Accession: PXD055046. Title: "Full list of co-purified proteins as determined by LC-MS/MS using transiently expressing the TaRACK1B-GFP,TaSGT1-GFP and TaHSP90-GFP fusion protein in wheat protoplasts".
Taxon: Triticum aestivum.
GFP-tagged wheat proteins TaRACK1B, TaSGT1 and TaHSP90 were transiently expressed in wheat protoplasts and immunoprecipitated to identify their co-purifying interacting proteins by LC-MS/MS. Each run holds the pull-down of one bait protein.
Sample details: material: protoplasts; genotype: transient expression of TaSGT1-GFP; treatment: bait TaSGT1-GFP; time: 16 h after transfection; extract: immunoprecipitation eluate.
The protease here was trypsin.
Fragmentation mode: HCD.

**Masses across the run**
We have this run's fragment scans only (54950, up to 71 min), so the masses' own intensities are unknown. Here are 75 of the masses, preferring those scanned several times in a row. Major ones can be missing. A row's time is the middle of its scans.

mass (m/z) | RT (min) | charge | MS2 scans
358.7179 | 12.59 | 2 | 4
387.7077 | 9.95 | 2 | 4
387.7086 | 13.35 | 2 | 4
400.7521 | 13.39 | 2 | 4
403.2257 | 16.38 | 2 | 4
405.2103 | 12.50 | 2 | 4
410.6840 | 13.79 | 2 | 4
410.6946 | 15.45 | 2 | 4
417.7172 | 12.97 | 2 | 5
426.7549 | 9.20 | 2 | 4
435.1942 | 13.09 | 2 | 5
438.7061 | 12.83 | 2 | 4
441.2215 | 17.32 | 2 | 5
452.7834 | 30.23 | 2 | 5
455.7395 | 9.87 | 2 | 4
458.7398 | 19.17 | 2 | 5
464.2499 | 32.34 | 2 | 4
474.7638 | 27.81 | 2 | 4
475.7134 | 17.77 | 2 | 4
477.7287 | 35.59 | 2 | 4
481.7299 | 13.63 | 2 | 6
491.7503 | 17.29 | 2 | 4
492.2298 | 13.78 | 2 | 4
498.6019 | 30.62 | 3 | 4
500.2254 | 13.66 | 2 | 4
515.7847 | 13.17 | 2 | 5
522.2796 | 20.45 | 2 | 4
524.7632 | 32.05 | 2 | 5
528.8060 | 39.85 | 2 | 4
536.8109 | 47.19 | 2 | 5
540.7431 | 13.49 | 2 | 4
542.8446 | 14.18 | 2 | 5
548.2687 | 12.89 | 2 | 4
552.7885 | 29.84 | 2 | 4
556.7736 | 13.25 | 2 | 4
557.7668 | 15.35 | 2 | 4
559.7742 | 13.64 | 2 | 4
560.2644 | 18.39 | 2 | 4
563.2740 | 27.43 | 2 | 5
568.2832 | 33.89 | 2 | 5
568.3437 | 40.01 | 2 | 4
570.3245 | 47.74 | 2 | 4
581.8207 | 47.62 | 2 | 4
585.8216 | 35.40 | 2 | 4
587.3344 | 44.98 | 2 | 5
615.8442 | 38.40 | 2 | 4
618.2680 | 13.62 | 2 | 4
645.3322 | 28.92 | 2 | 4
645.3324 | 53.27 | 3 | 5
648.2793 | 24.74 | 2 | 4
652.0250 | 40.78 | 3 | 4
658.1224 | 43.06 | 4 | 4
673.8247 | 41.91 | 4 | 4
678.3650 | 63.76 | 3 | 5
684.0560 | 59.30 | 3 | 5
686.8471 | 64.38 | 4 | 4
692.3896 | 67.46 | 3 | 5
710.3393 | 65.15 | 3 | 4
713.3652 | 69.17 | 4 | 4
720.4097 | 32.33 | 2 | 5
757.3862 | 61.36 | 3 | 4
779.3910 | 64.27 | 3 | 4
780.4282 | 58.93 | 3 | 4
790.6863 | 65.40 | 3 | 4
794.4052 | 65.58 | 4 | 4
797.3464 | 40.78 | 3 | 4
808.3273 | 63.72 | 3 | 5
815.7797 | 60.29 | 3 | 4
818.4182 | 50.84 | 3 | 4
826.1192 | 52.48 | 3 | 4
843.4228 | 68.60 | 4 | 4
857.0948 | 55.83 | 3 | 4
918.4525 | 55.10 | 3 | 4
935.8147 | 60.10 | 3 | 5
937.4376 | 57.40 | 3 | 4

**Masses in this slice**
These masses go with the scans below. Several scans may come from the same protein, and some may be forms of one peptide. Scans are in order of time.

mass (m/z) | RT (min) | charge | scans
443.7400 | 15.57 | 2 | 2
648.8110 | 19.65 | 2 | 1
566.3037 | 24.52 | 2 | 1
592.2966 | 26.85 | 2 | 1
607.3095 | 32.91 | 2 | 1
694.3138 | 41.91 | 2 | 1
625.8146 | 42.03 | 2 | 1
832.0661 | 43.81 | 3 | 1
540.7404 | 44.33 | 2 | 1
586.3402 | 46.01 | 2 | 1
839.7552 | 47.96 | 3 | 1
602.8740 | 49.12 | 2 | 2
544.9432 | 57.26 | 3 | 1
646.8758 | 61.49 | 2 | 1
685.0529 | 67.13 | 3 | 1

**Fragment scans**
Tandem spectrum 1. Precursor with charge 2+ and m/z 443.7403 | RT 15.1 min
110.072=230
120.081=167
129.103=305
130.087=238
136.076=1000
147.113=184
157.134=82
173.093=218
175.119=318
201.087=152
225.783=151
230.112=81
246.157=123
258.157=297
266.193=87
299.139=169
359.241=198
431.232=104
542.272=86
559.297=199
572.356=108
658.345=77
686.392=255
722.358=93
Peptide: AENNVIAR - 85% or another sequence or form - 15%
Identified fragments: 173.09 is a2 | 175.12 is y1 | 201.09 is b2 | 246.16 is y2 | 359.24 is y3 | 572.36 is y5 | 686.39 is y6

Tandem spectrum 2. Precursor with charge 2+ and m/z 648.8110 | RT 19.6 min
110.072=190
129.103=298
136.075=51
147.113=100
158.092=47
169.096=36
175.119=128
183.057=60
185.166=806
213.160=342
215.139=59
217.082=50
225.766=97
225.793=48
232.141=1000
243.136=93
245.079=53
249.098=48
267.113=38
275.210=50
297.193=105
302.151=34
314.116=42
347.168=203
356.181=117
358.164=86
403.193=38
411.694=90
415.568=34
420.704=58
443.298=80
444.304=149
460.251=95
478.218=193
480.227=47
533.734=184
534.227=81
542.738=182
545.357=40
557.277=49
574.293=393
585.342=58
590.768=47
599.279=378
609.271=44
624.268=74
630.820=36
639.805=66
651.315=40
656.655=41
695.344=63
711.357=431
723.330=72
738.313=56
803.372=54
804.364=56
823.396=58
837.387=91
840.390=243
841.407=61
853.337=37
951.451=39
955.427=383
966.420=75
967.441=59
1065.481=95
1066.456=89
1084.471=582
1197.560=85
Peptide: VLEDEHNIDGR - 99%
Identified fragments: 110.07 is imm(H) | 158.09 is y1-17 | 175.12 is y1 | 185.17 is a2 | 213.16 is b2 | 215.14 is int. LE-28 | 217.08 is int. ED-28 | 232.14 is y2 | 243.14 is int. LE | 245.08 is int. ED | 347.17 is y3 | 356.18 is y6(2+) | 358.16 is int. LED | 411.69 is y7-18(2+) | 420.70 is y7(2+) | 460.25 is y4 | 478.22 is y8(2+) | 533.73 is y9-18(2+) | 534.23 is y9-17(2+) | 542.74 is y9(2+) | 557.28 is y5-17 | 574.29 is y5 | 590.77 is y10-17(2+) | 599.28 is y10(2+) | 639.81 is precursor-18(2+) | 711.36 is y6 | 723.33 is b6 | 837.39 is b7 | 840.39 is y7 | 955.43 is y8 | 1065.48 is b9 | 1066.46 is y9-18 | 1084.47 is y9 | 1197.56 is y10

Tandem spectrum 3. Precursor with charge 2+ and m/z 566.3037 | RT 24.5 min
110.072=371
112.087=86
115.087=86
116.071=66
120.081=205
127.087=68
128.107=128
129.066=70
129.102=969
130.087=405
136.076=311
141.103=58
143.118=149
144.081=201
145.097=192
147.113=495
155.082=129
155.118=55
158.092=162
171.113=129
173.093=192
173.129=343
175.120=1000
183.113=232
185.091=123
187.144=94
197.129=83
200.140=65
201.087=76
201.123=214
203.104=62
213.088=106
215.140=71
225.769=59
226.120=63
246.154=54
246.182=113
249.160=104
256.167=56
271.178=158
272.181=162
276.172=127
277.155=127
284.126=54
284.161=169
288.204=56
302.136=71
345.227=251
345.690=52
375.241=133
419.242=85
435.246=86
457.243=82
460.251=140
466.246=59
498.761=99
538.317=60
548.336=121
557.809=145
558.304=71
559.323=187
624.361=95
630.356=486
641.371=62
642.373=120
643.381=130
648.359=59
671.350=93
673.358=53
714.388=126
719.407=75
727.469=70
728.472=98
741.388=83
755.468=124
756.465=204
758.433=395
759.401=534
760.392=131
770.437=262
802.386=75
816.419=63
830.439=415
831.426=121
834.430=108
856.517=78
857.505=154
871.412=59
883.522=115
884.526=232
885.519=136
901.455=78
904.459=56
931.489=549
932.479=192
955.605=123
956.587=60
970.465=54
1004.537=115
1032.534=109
Peptide: VTTAEAVDVAR - 99%
Identified fragments: 112.09 is imm(R-17) | 158.09 is y1-17 | 173.13 is a2 | 175.12 is y1 | 183.11 is b2-18 | 201.12 is b2 | 246.15 is y2 | 284.13 is int. TAE-18 | 284.16 is b3-18 | 302.14 is int. TAE | 345.23 is y3 | 457.24 is y9-18(2+) | 460.25 is y4 | 466.25 is y9(2+) | 559.32 is y5 | 630.36 is y6 | 741.39 is y7-18 | 759.40 is y7 | 830.44 is y8 | 931.49 is y9 | 1032.53 is y10

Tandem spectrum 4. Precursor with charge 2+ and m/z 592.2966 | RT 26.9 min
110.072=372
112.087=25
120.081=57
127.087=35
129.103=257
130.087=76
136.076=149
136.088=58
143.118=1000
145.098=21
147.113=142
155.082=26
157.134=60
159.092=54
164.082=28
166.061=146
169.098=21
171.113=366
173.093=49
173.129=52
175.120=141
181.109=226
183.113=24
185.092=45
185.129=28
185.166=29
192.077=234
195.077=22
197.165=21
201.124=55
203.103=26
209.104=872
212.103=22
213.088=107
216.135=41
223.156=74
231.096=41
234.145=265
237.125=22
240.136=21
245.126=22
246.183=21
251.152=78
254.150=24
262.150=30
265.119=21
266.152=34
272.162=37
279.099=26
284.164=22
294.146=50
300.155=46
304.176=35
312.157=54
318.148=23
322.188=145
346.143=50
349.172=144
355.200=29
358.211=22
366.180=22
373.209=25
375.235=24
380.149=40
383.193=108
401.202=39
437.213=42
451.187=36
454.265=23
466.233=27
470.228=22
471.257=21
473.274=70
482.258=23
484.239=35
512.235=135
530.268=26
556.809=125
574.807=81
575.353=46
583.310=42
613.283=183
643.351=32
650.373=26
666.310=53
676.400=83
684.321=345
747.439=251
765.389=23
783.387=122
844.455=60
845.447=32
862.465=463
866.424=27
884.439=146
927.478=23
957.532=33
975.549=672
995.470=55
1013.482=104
Peptide: GIETVATYDSK - 99%
Identified fragments: 129.10 is y1-18 | 130.09 is y1-17 | 136.08 is imm(Y) | 143.12 is a2 | 147.11 is y1 | 171.11 is b2 | 216.14 is y2-18 | 234.15 is y2 | 272.16 is a3 | 300.16 is b3 | 349.17 is y3 | 373.21 is a4 | 380.15 is int. TYD | 383.19 is b4-18 | 401.20 is b4 | 451.19 is int. ATYD | 482.26 is b5-18 | 512.24 is y4 | 613.28 is y5 | 666.31 is y6-18 | 684.32 is y6 | 783.39 is y7 | 866.42 is y8-18 | 884.44 is y8 | 995.47 is y9-18 | 1013.48 is y9

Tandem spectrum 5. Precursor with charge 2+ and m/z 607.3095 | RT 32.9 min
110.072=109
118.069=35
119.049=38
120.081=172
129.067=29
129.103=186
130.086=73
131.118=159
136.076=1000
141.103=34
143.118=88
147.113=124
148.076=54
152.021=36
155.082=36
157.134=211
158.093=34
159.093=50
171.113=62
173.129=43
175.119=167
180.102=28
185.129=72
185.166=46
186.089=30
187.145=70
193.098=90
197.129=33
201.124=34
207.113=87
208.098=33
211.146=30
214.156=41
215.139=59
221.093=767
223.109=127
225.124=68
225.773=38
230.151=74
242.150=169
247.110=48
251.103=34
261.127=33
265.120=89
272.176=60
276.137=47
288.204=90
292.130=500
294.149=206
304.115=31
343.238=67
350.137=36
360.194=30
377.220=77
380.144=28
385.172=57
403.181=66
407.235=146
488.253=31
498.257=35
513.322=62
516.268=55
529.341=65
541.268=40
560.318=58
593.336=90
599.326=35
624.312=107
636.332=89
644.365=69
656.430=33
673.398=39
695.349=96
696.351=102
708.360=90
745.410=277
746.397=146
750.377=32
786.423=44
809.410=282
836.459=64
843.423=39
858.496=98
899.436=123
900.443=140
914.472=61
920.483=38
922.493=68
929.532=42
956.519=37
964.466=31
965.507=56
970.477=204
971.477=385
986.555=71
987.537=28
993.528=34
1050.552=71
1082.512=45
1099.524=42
Peptide: YGAITDSVIM[+15.9949]K - 99%
Identified fragments: 129.10 is y1-18 | 130.09 is y1-17 | 136.08 is imm(Y) | 147.11 is y1 | 193.10 is a2 | 221.09 is b2 | 230.15 is y2-64 | 242.15 is int. GAI | 276.14 is y2-18 | 292.13 is b3 | 294.15 is y2 | 304.12 is int. TDS | 343.24 is y3-64 | 360.19 is int. VIM[+15.9949] | 403.18 is int. TDSV | 407.24 is y3 | 488.25 is b5-18 | 593.34 is y5 | 644.37 is y6-64 | 708.36 is y6 | 745.41 is y7-64 | 809.41 is y7 | 858.50 is y8-64 | 920.48 is b9 | 922.49 is y8 | 929.53 is y9-64 | 986.56 is y10-64 | 993.53 is y9 | 1050.55 is y10

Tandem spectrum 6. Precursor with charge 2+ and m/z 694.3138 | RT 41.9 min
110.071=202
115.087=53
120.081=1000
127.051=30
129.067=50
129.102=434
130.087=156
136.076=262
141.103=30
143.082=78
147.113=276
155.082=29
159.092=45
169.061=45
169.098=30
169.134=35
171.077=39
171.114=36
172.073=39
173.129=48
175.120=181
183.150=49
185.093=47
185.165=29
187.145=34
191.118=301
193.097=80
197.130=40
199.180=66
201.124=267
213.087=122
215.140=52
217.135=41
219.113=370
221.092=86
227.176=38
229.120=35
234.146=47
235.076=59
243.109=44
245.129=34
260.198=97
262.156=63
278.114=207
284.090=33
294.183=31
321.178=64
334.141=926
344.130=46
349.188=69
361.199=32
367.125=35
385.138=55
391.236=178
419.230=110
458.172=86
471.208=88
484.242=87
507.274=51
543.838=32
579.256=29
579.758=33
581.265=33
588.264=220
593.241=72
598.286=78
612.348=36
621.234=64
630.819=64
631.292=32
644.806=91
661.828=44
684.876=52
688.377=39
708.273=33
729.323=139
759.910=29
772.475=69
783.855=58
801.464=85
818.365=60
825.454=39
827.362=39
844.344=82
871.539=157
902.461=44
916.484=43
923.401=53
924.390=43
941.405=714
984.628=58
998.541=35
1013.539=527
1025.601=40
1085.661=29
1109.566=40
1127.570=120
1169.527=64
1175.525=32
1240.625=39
Peptide: unknown

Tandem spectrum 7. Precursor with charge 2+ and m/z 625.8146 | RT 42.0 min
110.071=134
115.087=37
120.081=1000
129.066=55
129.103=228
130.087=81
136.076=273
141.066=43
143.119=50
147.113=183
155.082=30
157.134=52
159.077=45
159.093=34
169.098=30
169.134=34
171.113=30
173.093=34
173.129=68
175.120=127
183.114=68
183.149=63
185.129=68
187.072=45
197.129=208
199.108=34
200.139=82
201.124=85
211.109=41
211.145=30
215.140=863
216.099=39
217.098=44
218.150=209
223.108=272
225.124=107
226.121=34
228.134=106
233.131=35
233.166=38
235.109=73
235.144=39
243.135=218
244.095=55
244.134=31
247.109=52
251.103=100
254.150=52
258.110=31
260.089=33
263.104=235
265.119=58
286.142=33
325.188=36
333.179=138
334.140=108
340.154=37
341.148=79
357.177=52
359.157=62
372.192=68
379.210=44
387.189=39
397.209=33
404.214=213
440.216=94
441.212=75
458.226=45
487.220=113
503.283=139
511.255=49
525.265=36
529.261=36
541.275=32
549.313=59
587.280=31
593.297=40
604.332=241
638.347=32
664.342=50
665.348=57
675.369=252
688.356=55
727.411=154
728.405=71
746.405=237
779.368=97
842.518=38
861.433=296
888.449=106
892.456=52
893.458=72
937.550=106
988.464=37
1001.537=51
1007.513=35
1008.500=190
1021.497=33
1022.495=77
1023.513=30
Peptide: ELFDAATVADAK - 99%
Identified fragments: 120.08 is imm(F) | 129.10 is y1-18 | 130.09 is y1-17 | 143.12 is int. VA-28 | 147.11 is y1 | 155.08 is int. AT-18 | 159.08 is int. DA-28 | 171.11 is int. VA | 173.09 is int. AT | 187.07 is int. DA | 200.14 is y2-18 | 201.12 is y2-17 | 215.14 is a2 | 218.15 is y2 | 225.12 is b2-18 | 235.11 is int. FD-28 | 243.14 is b2 | 258.11 is int. DAA | 263.10 is int. FD | 286.14 is int. VAD | 333.18 is y3 | 334.14 is int. FDA | 359.16 is int. DAAT | 372.19 is b3-18 | 387.19 is y4-17 | 404.21 is y4 | 487.22 is b4-18 | 503.28 is y5 | 604.33 is y6 | 675.37 is y7 | 746.41 is y8 | 861.43 is y9 | 1008.50 is y10
Likely interfering peptide: LNELDDAVGFR, 2+, precursor 624.82. Ions: 175.12 is y1 | 228.13 is b2 | 357.18 is b3 | 379.21 is y3 | 549.31 is y5 | 664.34 is y6 | 779.37 is y7 | 892.46 is y8 | 1021.50 is y9

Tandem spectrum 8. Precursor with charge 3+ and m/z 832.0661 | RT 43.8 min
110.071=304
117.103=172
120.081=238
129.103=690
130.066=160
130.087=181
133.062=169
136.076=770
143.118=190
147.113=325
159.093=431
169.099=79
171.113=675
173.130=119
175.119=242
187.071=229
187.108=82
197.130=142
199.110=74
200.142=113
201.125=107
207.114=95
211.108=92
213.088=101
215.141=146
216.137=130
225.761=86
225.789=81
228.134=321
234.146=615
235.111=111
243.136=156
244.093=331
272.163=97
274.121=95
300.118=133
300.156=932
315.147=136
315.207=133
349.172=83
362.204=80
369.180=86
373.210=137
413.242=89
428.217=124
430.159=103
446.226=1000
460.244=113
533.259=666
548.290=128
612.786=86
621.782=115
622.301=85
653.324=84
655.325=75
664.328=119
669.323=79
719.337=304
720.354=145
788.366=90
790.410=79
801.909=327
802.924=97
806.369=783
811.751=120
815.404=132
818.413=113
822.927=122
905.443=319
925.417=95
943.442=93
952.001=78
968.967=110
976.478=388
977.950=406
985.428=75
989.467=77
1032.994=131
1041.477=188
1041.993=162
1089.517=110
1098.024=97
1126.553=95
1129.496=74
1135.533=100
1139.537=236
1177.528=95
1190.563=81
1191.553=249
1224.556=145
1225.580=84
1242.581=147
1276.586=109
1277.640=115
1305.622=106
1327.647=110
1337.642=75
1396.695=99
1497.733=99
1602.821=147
Peptide: IGELSSEGSHTGSIYAVSWSPDSK - 99%
Identified fragments: 110.07 is imm(H) | 129.10 is y1-18 | 130.09 is y1-17 | 136.08 is imm(Y) | 143.12 is a2 | 147.11 is y1 | 159.09 is imm(W) | 169.10 is int. VS-18 | 171.11 is b2 | 173.13 is int. LS-28 | 187.07 is int. GE | 187.11 is int. VS | 201.13 is int. LS | 207.11 is int. YA-28 | 213.09 is int. PD | 215.14 is int. EL-28 | 216.14 is y2-18 | 234.15 is y2 | 235.11 is int. YA | 243.14 is int. EL | 272.16 is a3 | 274.12 is int. SW | 300.12 is int. SPD | 300.16 is b3 | 349.17 is y3 | 413.24 is b4 | 428.22 is y4-18 | 446.23 is y4 | 533.26 is y5 | 612.79 is b13-18(2+) | 621.78 is b13(2+) | 669.32 is b14-18(2+) | 719.34 is y6 | 788.37 is y7-18 | 806.37 is y7 | 905.44 is y8 | 976.48 is y9 | 1041.48 is y20(2+) | 1089.52 is y21-17(2+) | 1098.02 is y21(2+) | 1139.54 is y10 | 1224.56 is b13-18 | 1337.64 is b14-18 | 1396.70 is y13 | 1497.73 is y14
Likely interfering peptide: DQADYISVPVEGPYKPPHYRY, 3+, precursor 832.07. Ions: 244.09 is b2 | 430.16 is b4 | 989.47 is b9 | 1277.64 is y10 | 1602.82 is y13

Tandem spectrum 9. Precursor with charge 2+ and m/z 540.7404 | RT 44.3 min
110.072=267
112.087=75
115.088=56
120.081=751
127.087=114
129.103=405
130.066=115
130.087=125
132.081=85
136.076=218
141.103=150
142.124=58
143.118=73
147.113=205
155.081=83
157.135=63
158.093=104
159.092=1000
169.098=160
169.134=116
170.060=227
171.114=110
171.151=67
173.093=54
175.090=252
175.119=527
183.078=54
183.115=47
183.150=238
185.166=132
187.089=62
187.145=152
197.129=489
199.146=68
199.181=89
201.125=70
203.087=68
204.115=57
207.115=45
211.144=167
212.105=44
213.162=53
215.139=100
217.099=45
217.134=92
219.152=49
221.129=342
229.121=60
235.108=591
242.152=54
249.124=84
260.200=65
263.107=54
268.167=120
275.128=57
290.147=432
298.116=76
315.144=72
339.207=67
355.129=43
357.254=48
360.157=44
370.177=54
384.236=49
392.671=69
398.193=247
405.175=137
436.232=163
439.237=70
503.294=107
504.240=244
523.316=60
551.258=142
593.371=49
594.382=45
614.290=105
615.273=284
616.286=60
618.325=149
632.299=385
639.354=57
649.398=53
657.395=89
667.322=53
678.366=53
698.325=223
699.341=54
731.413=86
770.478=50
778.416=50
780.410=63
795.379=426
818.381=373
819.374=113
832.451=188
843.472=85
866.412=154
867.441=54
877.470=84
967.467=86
Peptide: DFWQVDDR - 99%
Identified fragments: 112.09 is imm(R-17) | 120.08 is imm(F) | 158.09 is y1-17 | 159.09 is imm(W) | 175.12 is y1 | 235.11 is a2 | 263.11 is b2 | 290.15 is y2 | 405.18 is y3 | 504.24 is y4 | 614.29 is y5-18 | 615.27 is y5-17 | 632.30 is y5 | 818.38 is y6

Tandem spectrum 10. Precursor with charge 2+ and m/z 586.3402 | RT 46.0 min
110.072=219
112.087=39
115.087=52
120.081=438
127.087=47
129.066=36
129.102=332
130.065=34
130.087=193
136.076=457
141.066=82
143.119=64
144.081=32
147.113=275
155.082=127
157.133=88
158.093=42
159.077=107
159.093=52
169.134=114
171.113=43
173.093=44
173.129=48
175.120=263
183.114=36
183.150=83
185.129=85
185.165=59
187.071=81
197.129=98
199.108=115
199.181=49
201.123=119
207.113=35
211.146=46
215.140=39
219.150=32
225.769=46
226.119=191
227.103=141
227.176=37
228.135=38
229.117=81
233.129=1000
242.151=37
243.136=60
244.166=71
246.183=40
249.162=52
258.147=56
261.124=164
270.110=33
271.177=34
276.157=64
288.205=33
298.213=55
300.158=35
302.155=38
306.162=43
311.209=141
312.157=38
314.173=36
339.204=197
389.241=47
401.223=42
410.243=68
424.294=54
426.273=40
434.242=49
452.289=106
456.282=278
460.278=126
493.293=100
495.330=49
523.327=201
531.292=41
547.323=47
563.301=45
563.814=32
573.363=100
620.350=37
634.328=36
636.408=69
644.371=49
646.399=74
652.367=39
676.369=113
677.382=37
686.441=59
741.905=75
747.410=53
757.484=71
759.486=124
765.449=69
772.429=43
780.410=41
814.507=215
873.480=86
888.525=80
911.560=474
Peptide: PYPGAILALEK - 99%
Identified fragments: 129.10 is y1-18 | 130.09 is y1-17 | 136.08 is imm(Y) | 147.11 is y1 | 226.12 is int. PGA | 233.13 is a2 | 242.15 is int. GAI | 258.15 is y2-18 | 261.12 is b2 | 276.16 is y2 | 298.21 is int. AIL | 314.17 is int. ALE | 339.20 is int. PGAI | 389.24 is y3 | 452.29 is int. PGAIL | 456.28 is y9(2+) | 460.28 is y4 | 523.33 is int. PGAILA | 573.36 is y5 | 686.44 is y6 | 757.48 is y7 | 814.51 is y8 | 911.56 is y9

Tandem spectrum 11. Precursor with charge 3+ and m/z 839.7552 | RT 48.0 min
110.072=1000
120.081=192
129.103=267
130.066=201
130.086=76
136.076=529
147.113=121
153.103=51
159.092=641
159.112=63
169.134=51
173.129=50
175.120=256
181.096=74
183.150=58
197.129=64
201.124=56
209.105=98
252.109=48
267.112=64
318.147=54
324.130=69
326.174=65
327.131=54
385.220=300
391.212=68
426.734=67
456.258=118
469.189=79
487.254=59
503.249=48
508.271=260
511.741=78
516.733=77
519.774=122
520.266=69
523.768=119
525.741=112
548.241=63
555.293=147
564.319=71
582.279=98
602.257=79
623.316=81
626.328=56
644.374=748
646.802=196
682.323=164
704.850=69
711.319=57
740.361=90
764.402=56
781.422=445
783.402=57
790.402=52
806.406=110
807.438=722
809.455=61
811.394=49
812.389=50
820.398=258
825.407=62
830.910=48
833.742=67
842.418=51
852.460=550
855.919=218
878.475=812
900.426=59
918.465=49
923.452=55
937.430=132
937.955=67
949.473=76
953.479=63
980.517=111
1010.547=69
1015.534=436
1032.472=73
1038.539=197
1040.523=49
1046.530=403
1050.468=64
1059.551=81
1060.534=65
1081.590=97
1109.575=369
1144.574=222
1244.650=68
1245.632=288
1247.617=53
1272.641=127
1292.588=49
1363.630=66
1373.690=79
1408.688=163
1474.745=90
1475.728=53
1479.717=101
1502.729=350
Peptide: RLDAPLDAWAYTEHAYPTTVAR - 99%
Identified fragments: 110.07 is imm(H) | 136.08 is imm(Y) | 159.09 is imm(W) | 173.13 is int. TV-28 | 175.12 is y1 | 201.12 is int. TV | 209.11 is int. HA | 267.11 is int. EH | 326.17 is int. PLD | 385.22 is b3 | 391.21 is b7(2+) | 426.73 is b8(2+) | 456.26 is b4 | 508.27 is y9(2+) | 519.77 is b9(2+) | 555.29 is b10(2+) | 623.32 is y11(2+) | 644.37 is y6 | 704.85 is y12(2+) | 740.36 is y13(2+) | 764.40 is b7-17 | 781.42 is b7 | 807.44 is y7 | 811.39 is b14-18(2+) | 820.40 is b14(2+) | 852.46 is b8 | 855.92 is b15(2+) | 878.48 is y8 | 1010.55 is a9 | 1015.53 is y9 | 1038.54 is b9 | 1109.58 is b10 | 1144.57 is y10 | 1244.65 is a11 | 1245.63 is y11 | 1272.64 is b11 | 1373.69 is b12 | 1408.69 is y12 | 1474.75 is a13 | 1479.72 is y13 | 1502.73 is b13

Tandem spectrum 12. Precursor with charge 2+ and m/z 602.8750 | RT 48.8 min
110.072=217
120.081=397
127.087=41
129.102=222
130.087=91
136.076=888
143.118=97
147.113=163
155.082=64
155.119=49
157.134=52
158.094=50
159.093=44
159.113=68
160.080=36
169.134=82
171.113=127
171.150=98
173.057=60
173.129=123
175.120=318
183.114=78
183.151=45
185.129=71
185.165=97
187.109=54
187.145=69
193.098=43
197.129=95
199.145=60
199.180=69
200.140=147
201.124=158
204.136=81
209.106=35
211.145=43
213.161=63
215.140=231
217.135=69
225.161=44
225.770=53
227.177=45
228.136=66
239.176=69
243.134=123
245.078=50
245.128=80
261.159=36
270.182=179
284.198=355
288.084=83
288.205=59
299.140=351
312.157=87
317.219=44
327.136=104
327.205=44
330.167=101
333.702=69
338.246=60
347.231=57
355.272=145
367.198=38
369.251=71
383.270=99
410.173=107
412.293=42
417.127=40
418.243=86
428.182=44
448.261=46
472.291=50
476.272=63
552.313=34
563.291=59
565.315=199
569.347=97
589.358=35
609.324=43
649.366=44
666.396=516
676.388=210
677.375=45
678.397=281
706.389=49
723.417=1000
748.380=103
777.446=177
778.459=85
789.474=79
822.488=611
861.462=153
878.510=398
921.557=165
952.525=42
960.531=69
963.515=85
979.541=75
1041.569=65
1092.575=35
Peptide: LGIVVGPPPSLR - 99%
Identified fragments: 143.12 is a2 | 158.09 is y1-17 | 171.11 is b2 | 175.12 is y1 | 270.18 is int. GIV | 284.20 is b3 | 288.21 is y2 | 333.70 is y6(2+) | 355.27 is a4 | 369.25 is int. GIVV | 383.27 is b4 | 472.29 is y4 | 552.31 is y5-17 | 569.35 is y5 | 649.37 is y6-17 | 666.40 is y6 | 706.39 is y7-17 | 723.42 is y7 | 822.49 is y8 | 921.56 is y9
Likely interfering peptide: YYTVLFGVSR, 2+, precursor 602.82. Ions: 327.14 is b2 | 418.24 is y4 | 428.18 is b3 | 565.32 is y5 | 678.40 is y6 | 878.51 is y8

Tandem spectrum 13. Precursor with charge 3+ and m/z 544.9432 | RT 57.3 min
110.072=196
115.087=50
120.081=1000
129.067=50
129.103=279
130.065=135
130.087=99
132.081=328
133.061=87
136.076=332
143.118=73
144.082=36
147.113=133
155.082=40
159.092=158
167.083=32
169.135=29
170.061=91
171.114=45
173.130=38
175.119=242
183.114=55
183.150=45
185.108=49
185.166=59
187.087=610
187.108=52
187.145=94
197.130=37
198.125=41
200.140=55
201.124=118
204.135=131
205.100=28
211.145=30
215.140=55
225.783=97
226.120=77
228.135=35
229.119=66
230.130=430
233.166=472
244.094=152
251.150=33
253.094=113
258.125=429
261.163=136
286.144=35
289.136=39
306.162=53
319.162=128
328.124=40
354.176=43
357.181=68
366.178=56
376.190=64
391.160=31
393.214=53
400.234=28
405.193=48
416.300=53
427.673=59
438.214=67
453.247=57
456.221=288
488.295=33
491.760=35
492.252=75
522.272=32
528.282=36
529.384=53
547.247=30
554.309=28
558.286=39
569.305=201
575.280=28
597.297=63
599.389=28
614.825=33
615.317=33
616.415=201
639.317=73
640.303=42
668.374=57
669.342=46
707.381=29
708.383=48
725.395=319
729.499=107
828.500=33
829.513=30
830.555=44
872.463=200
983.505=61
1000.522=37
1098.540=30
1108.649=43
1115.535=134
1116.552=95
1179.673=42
Peptide: AWFLDQFGVLHDGK - 99%
Identified fragments: 110.07 is imm(H) | 120.08 is imm(F) | 129.10 is y1-18 | 130.09 is y1-17 | 147.11 is y1 | 159.09 is imm(W) | 187.11 is y2-17 | 201.12 is int. LD-28 | 204.14 is y2 | 229.12 is int. LD | 230.13 is a2 | 233.17 is int. FL-28 | 244.09 is int. DQ | 251.15 is int. LH | 253.09 is int. HD | 258.13 is b2 | 261.16 is int. FL | 319.16 is y3 | 366.18 is int. LHD | 376.19 is int. FLD | 391.16 is int. DQF | 405.19 is b3 | 438.21 is y4-18 | 456.22 is y4 | 491.76 is y9-18(2+) | 492.25 is y9-17(2+) | 569.31 is y5 | 614.83 is y11(2+) | 668.37 is y6 | 707.38 is y7-18 | 725.40 is y7 | 872.46 is y8 | 983.51 is y9-17 | 1000.52 is y9

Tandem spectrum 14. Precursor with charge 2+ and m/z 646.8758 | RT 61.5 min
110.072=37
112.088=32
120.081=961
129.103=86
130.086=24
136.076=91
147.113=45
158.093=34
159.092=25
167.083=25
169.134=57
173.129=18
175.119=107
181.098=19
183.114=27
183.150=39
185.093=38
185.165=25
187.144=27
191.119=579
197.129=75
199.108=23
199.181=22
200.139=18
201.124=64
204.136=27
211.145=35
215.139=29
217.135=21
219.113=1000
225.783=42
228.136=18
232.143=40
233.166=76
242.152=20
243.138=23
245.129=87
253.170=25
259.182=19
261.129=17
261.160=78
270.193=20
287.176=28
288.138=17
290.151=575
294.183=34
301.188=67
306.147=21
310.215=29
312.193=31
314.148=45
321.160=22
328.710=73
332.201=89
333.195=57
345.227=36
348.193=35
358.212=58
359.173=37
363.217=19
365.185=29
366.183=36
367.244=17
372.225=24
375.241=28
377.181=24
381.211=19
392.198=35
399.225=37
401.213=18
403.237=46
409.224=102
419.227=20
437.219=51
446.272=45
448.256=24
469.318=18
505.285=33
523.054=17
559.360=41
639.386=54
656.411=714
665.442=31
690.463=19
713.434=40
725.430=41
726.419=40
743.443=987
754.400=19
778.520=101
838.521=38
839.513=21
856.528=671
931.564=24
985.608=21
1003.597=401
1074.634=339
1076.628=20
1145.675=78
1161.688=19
Peptide: FAAFLSPLTLGR - 90%
Identified fragments: 112.09 is imm(R-17) | 120.08 is imm(F) | 158.09 is y1-17 | 167.08 is int. SP-18 | 173.13 is int. LS-28 | 175.12 is y1 | 183.11 is int. LS-18 | 183.15 is int. PL-28 | 185.09 is int. SP | 187.14 is int. LT-28 | 191.12 is a2 | 197.13 is int. LT-18 | 201.12 is int. LS | 211.15 is int. PL | 215.14 is int. LT | 219.11 is b2 | 232.14 is y2 | 233.17 is int. FL-28 | 261.16 is int. FL | 290.15 is b3 | 294.18 is int. PLT-18 | 312.19 is int. PLT | 328.71 is y6(2+) | 345.23 is y3 | 348.19 is int. FLS | 363.22 is y7-18(2+) | 372.23 is y7(2+) | 399.23 is int. SPLT | 403.24 is int. AAFL | 409.22 is a4 | 419.23 is int. AFLS | 437.22 is b4 | 446.27 is y4 | 559.36 is y5 | 639.39 is y6-17 | 656.41 is y6 | 725.43 is y7-18 | 726.42 is y7-17 | 743.44 is y7 | 838.52 is y8-18 | 856.53 is y8 | 1003.60 is y9 | 1074.63 is y10 | 1145.68 is y11

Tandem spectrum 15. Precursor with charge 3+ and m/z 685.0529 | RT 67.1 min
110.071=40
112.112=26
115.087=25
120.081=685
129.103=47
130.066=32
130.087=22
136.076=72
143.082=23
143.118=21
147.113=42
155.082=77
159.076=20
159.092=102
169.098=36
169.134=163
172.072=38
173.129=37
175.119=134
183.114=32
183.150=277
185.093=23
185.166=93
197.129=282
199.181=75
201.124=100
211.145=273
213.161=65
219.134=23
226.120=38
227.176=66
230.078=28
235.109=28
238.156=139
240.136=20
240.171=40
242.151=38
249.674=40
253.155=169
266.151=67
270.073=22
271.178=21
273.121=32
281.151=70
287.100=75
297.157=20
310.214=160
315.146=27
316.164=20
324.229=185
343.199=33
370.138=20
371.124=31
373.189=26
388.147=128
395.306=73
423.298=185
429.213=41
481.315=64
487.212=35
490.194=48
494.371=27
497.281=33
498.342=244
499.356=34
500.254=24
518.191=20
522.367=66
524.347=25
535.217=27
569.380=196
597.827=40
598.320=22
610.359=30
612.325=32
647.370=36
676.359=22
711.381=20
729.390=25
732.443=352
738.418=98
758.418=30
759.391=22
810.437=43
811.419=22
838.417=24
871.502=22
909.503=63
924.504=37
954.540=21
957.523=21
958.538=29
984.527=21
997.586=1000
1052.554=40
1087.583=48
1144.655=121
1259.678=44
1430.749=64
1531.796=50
Peptide: unidentified

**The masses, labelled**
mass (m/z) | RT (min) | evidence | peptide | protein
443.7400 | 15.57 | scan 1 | AENNVIAR | Uncharacterized protein (A0A3B6HV81)
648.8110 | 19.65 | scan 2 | VLEDEHNIDGR | RRM domain-containing protein (A0A9R1IJ60)
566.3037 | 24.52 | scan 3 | VTTAEAVDVAR | Cysteine synthase (A0A3B6EPH9)
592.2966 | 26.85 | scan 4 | GIETVATYDSK | Acyl-coenzyme A oxidase (A0A3B6SIY0)
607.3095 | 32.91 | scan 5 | YGAITDSVIM[+15.9949]K | RRM domain-containing protein (A0A9R1IJ60)
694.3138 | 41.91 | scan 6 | not assigned | -
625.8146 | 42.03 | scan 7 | ELFDAATVADAK | Uncharacterized protein (A0A3B6HV81)
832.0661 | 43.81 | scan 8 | IGELSSEGSHTGSIYAVSWSPDSK | Anaphase-promoting complex subunit 4 WD40 domain-containing protein (A0A9R1JRR6)
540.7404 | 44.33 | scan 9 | DFWQVDDR | -
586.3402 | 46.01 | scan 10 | PYPGAILALEK | Uncharacterized protein (A0A9R1N5F4)
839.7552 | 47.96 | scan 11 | RLDAPLDAWAYTEHAYPTTVAR | Anaphase-promoting complex subunit 4 WD40 domain-containing protein (A0A9R1JRR6)
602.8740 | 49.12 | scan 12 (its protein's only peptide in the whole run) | LGIVVGPPPSLR | Large ribosomal subunit protein uL29c (A0A9R1MVR7) (rests on one peptide)
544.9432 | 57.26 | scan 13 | AWFLDQFGVLHDGK | Uncharacterized protein (A0A9R1N5F4)
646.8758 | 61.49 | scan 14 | FAAFLSPLTLGR | Acyl-coenzyme A oxidase (A0A3B6SIY0)
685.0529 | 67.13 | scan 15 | not assigned | -

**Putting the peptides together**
- Scans 1 and 7: 2 peptides of Uncharacterized protein (LOC123085677, A0A3B6HV81). These scans cover residues 178-189 and 268-275 of its 594 residues.
- Scans 2 and 5: 2 peptides of RRM domain-containing protein (CFC21_088045, A0A9R1IJ60). These scans cover residues 85-95 and 119-129 of its 414 residues.
- Scans 4 and 14: 2 peptides of Acyl-coenzyme A oxidase (LOC123160336, A0A3B6SIY0). These scans cover residues 204-214 and 330-341 of its 682 residues.
- Scans 8 and 11: 2 peptides of Anaphase-promoting complex subunit 4 WD40 domain-containing protein (LOC123068316, A0A9R1JRR6). These scans cover residues 43-64 and 223-246 of its 610 residues.
- Scans 10 and 13: 2 peptides of Uncharacterized protein (CFC21_102691, A0A9R1N5F4). These scans cover residues 26-39 and 41-51 of its 307 residues.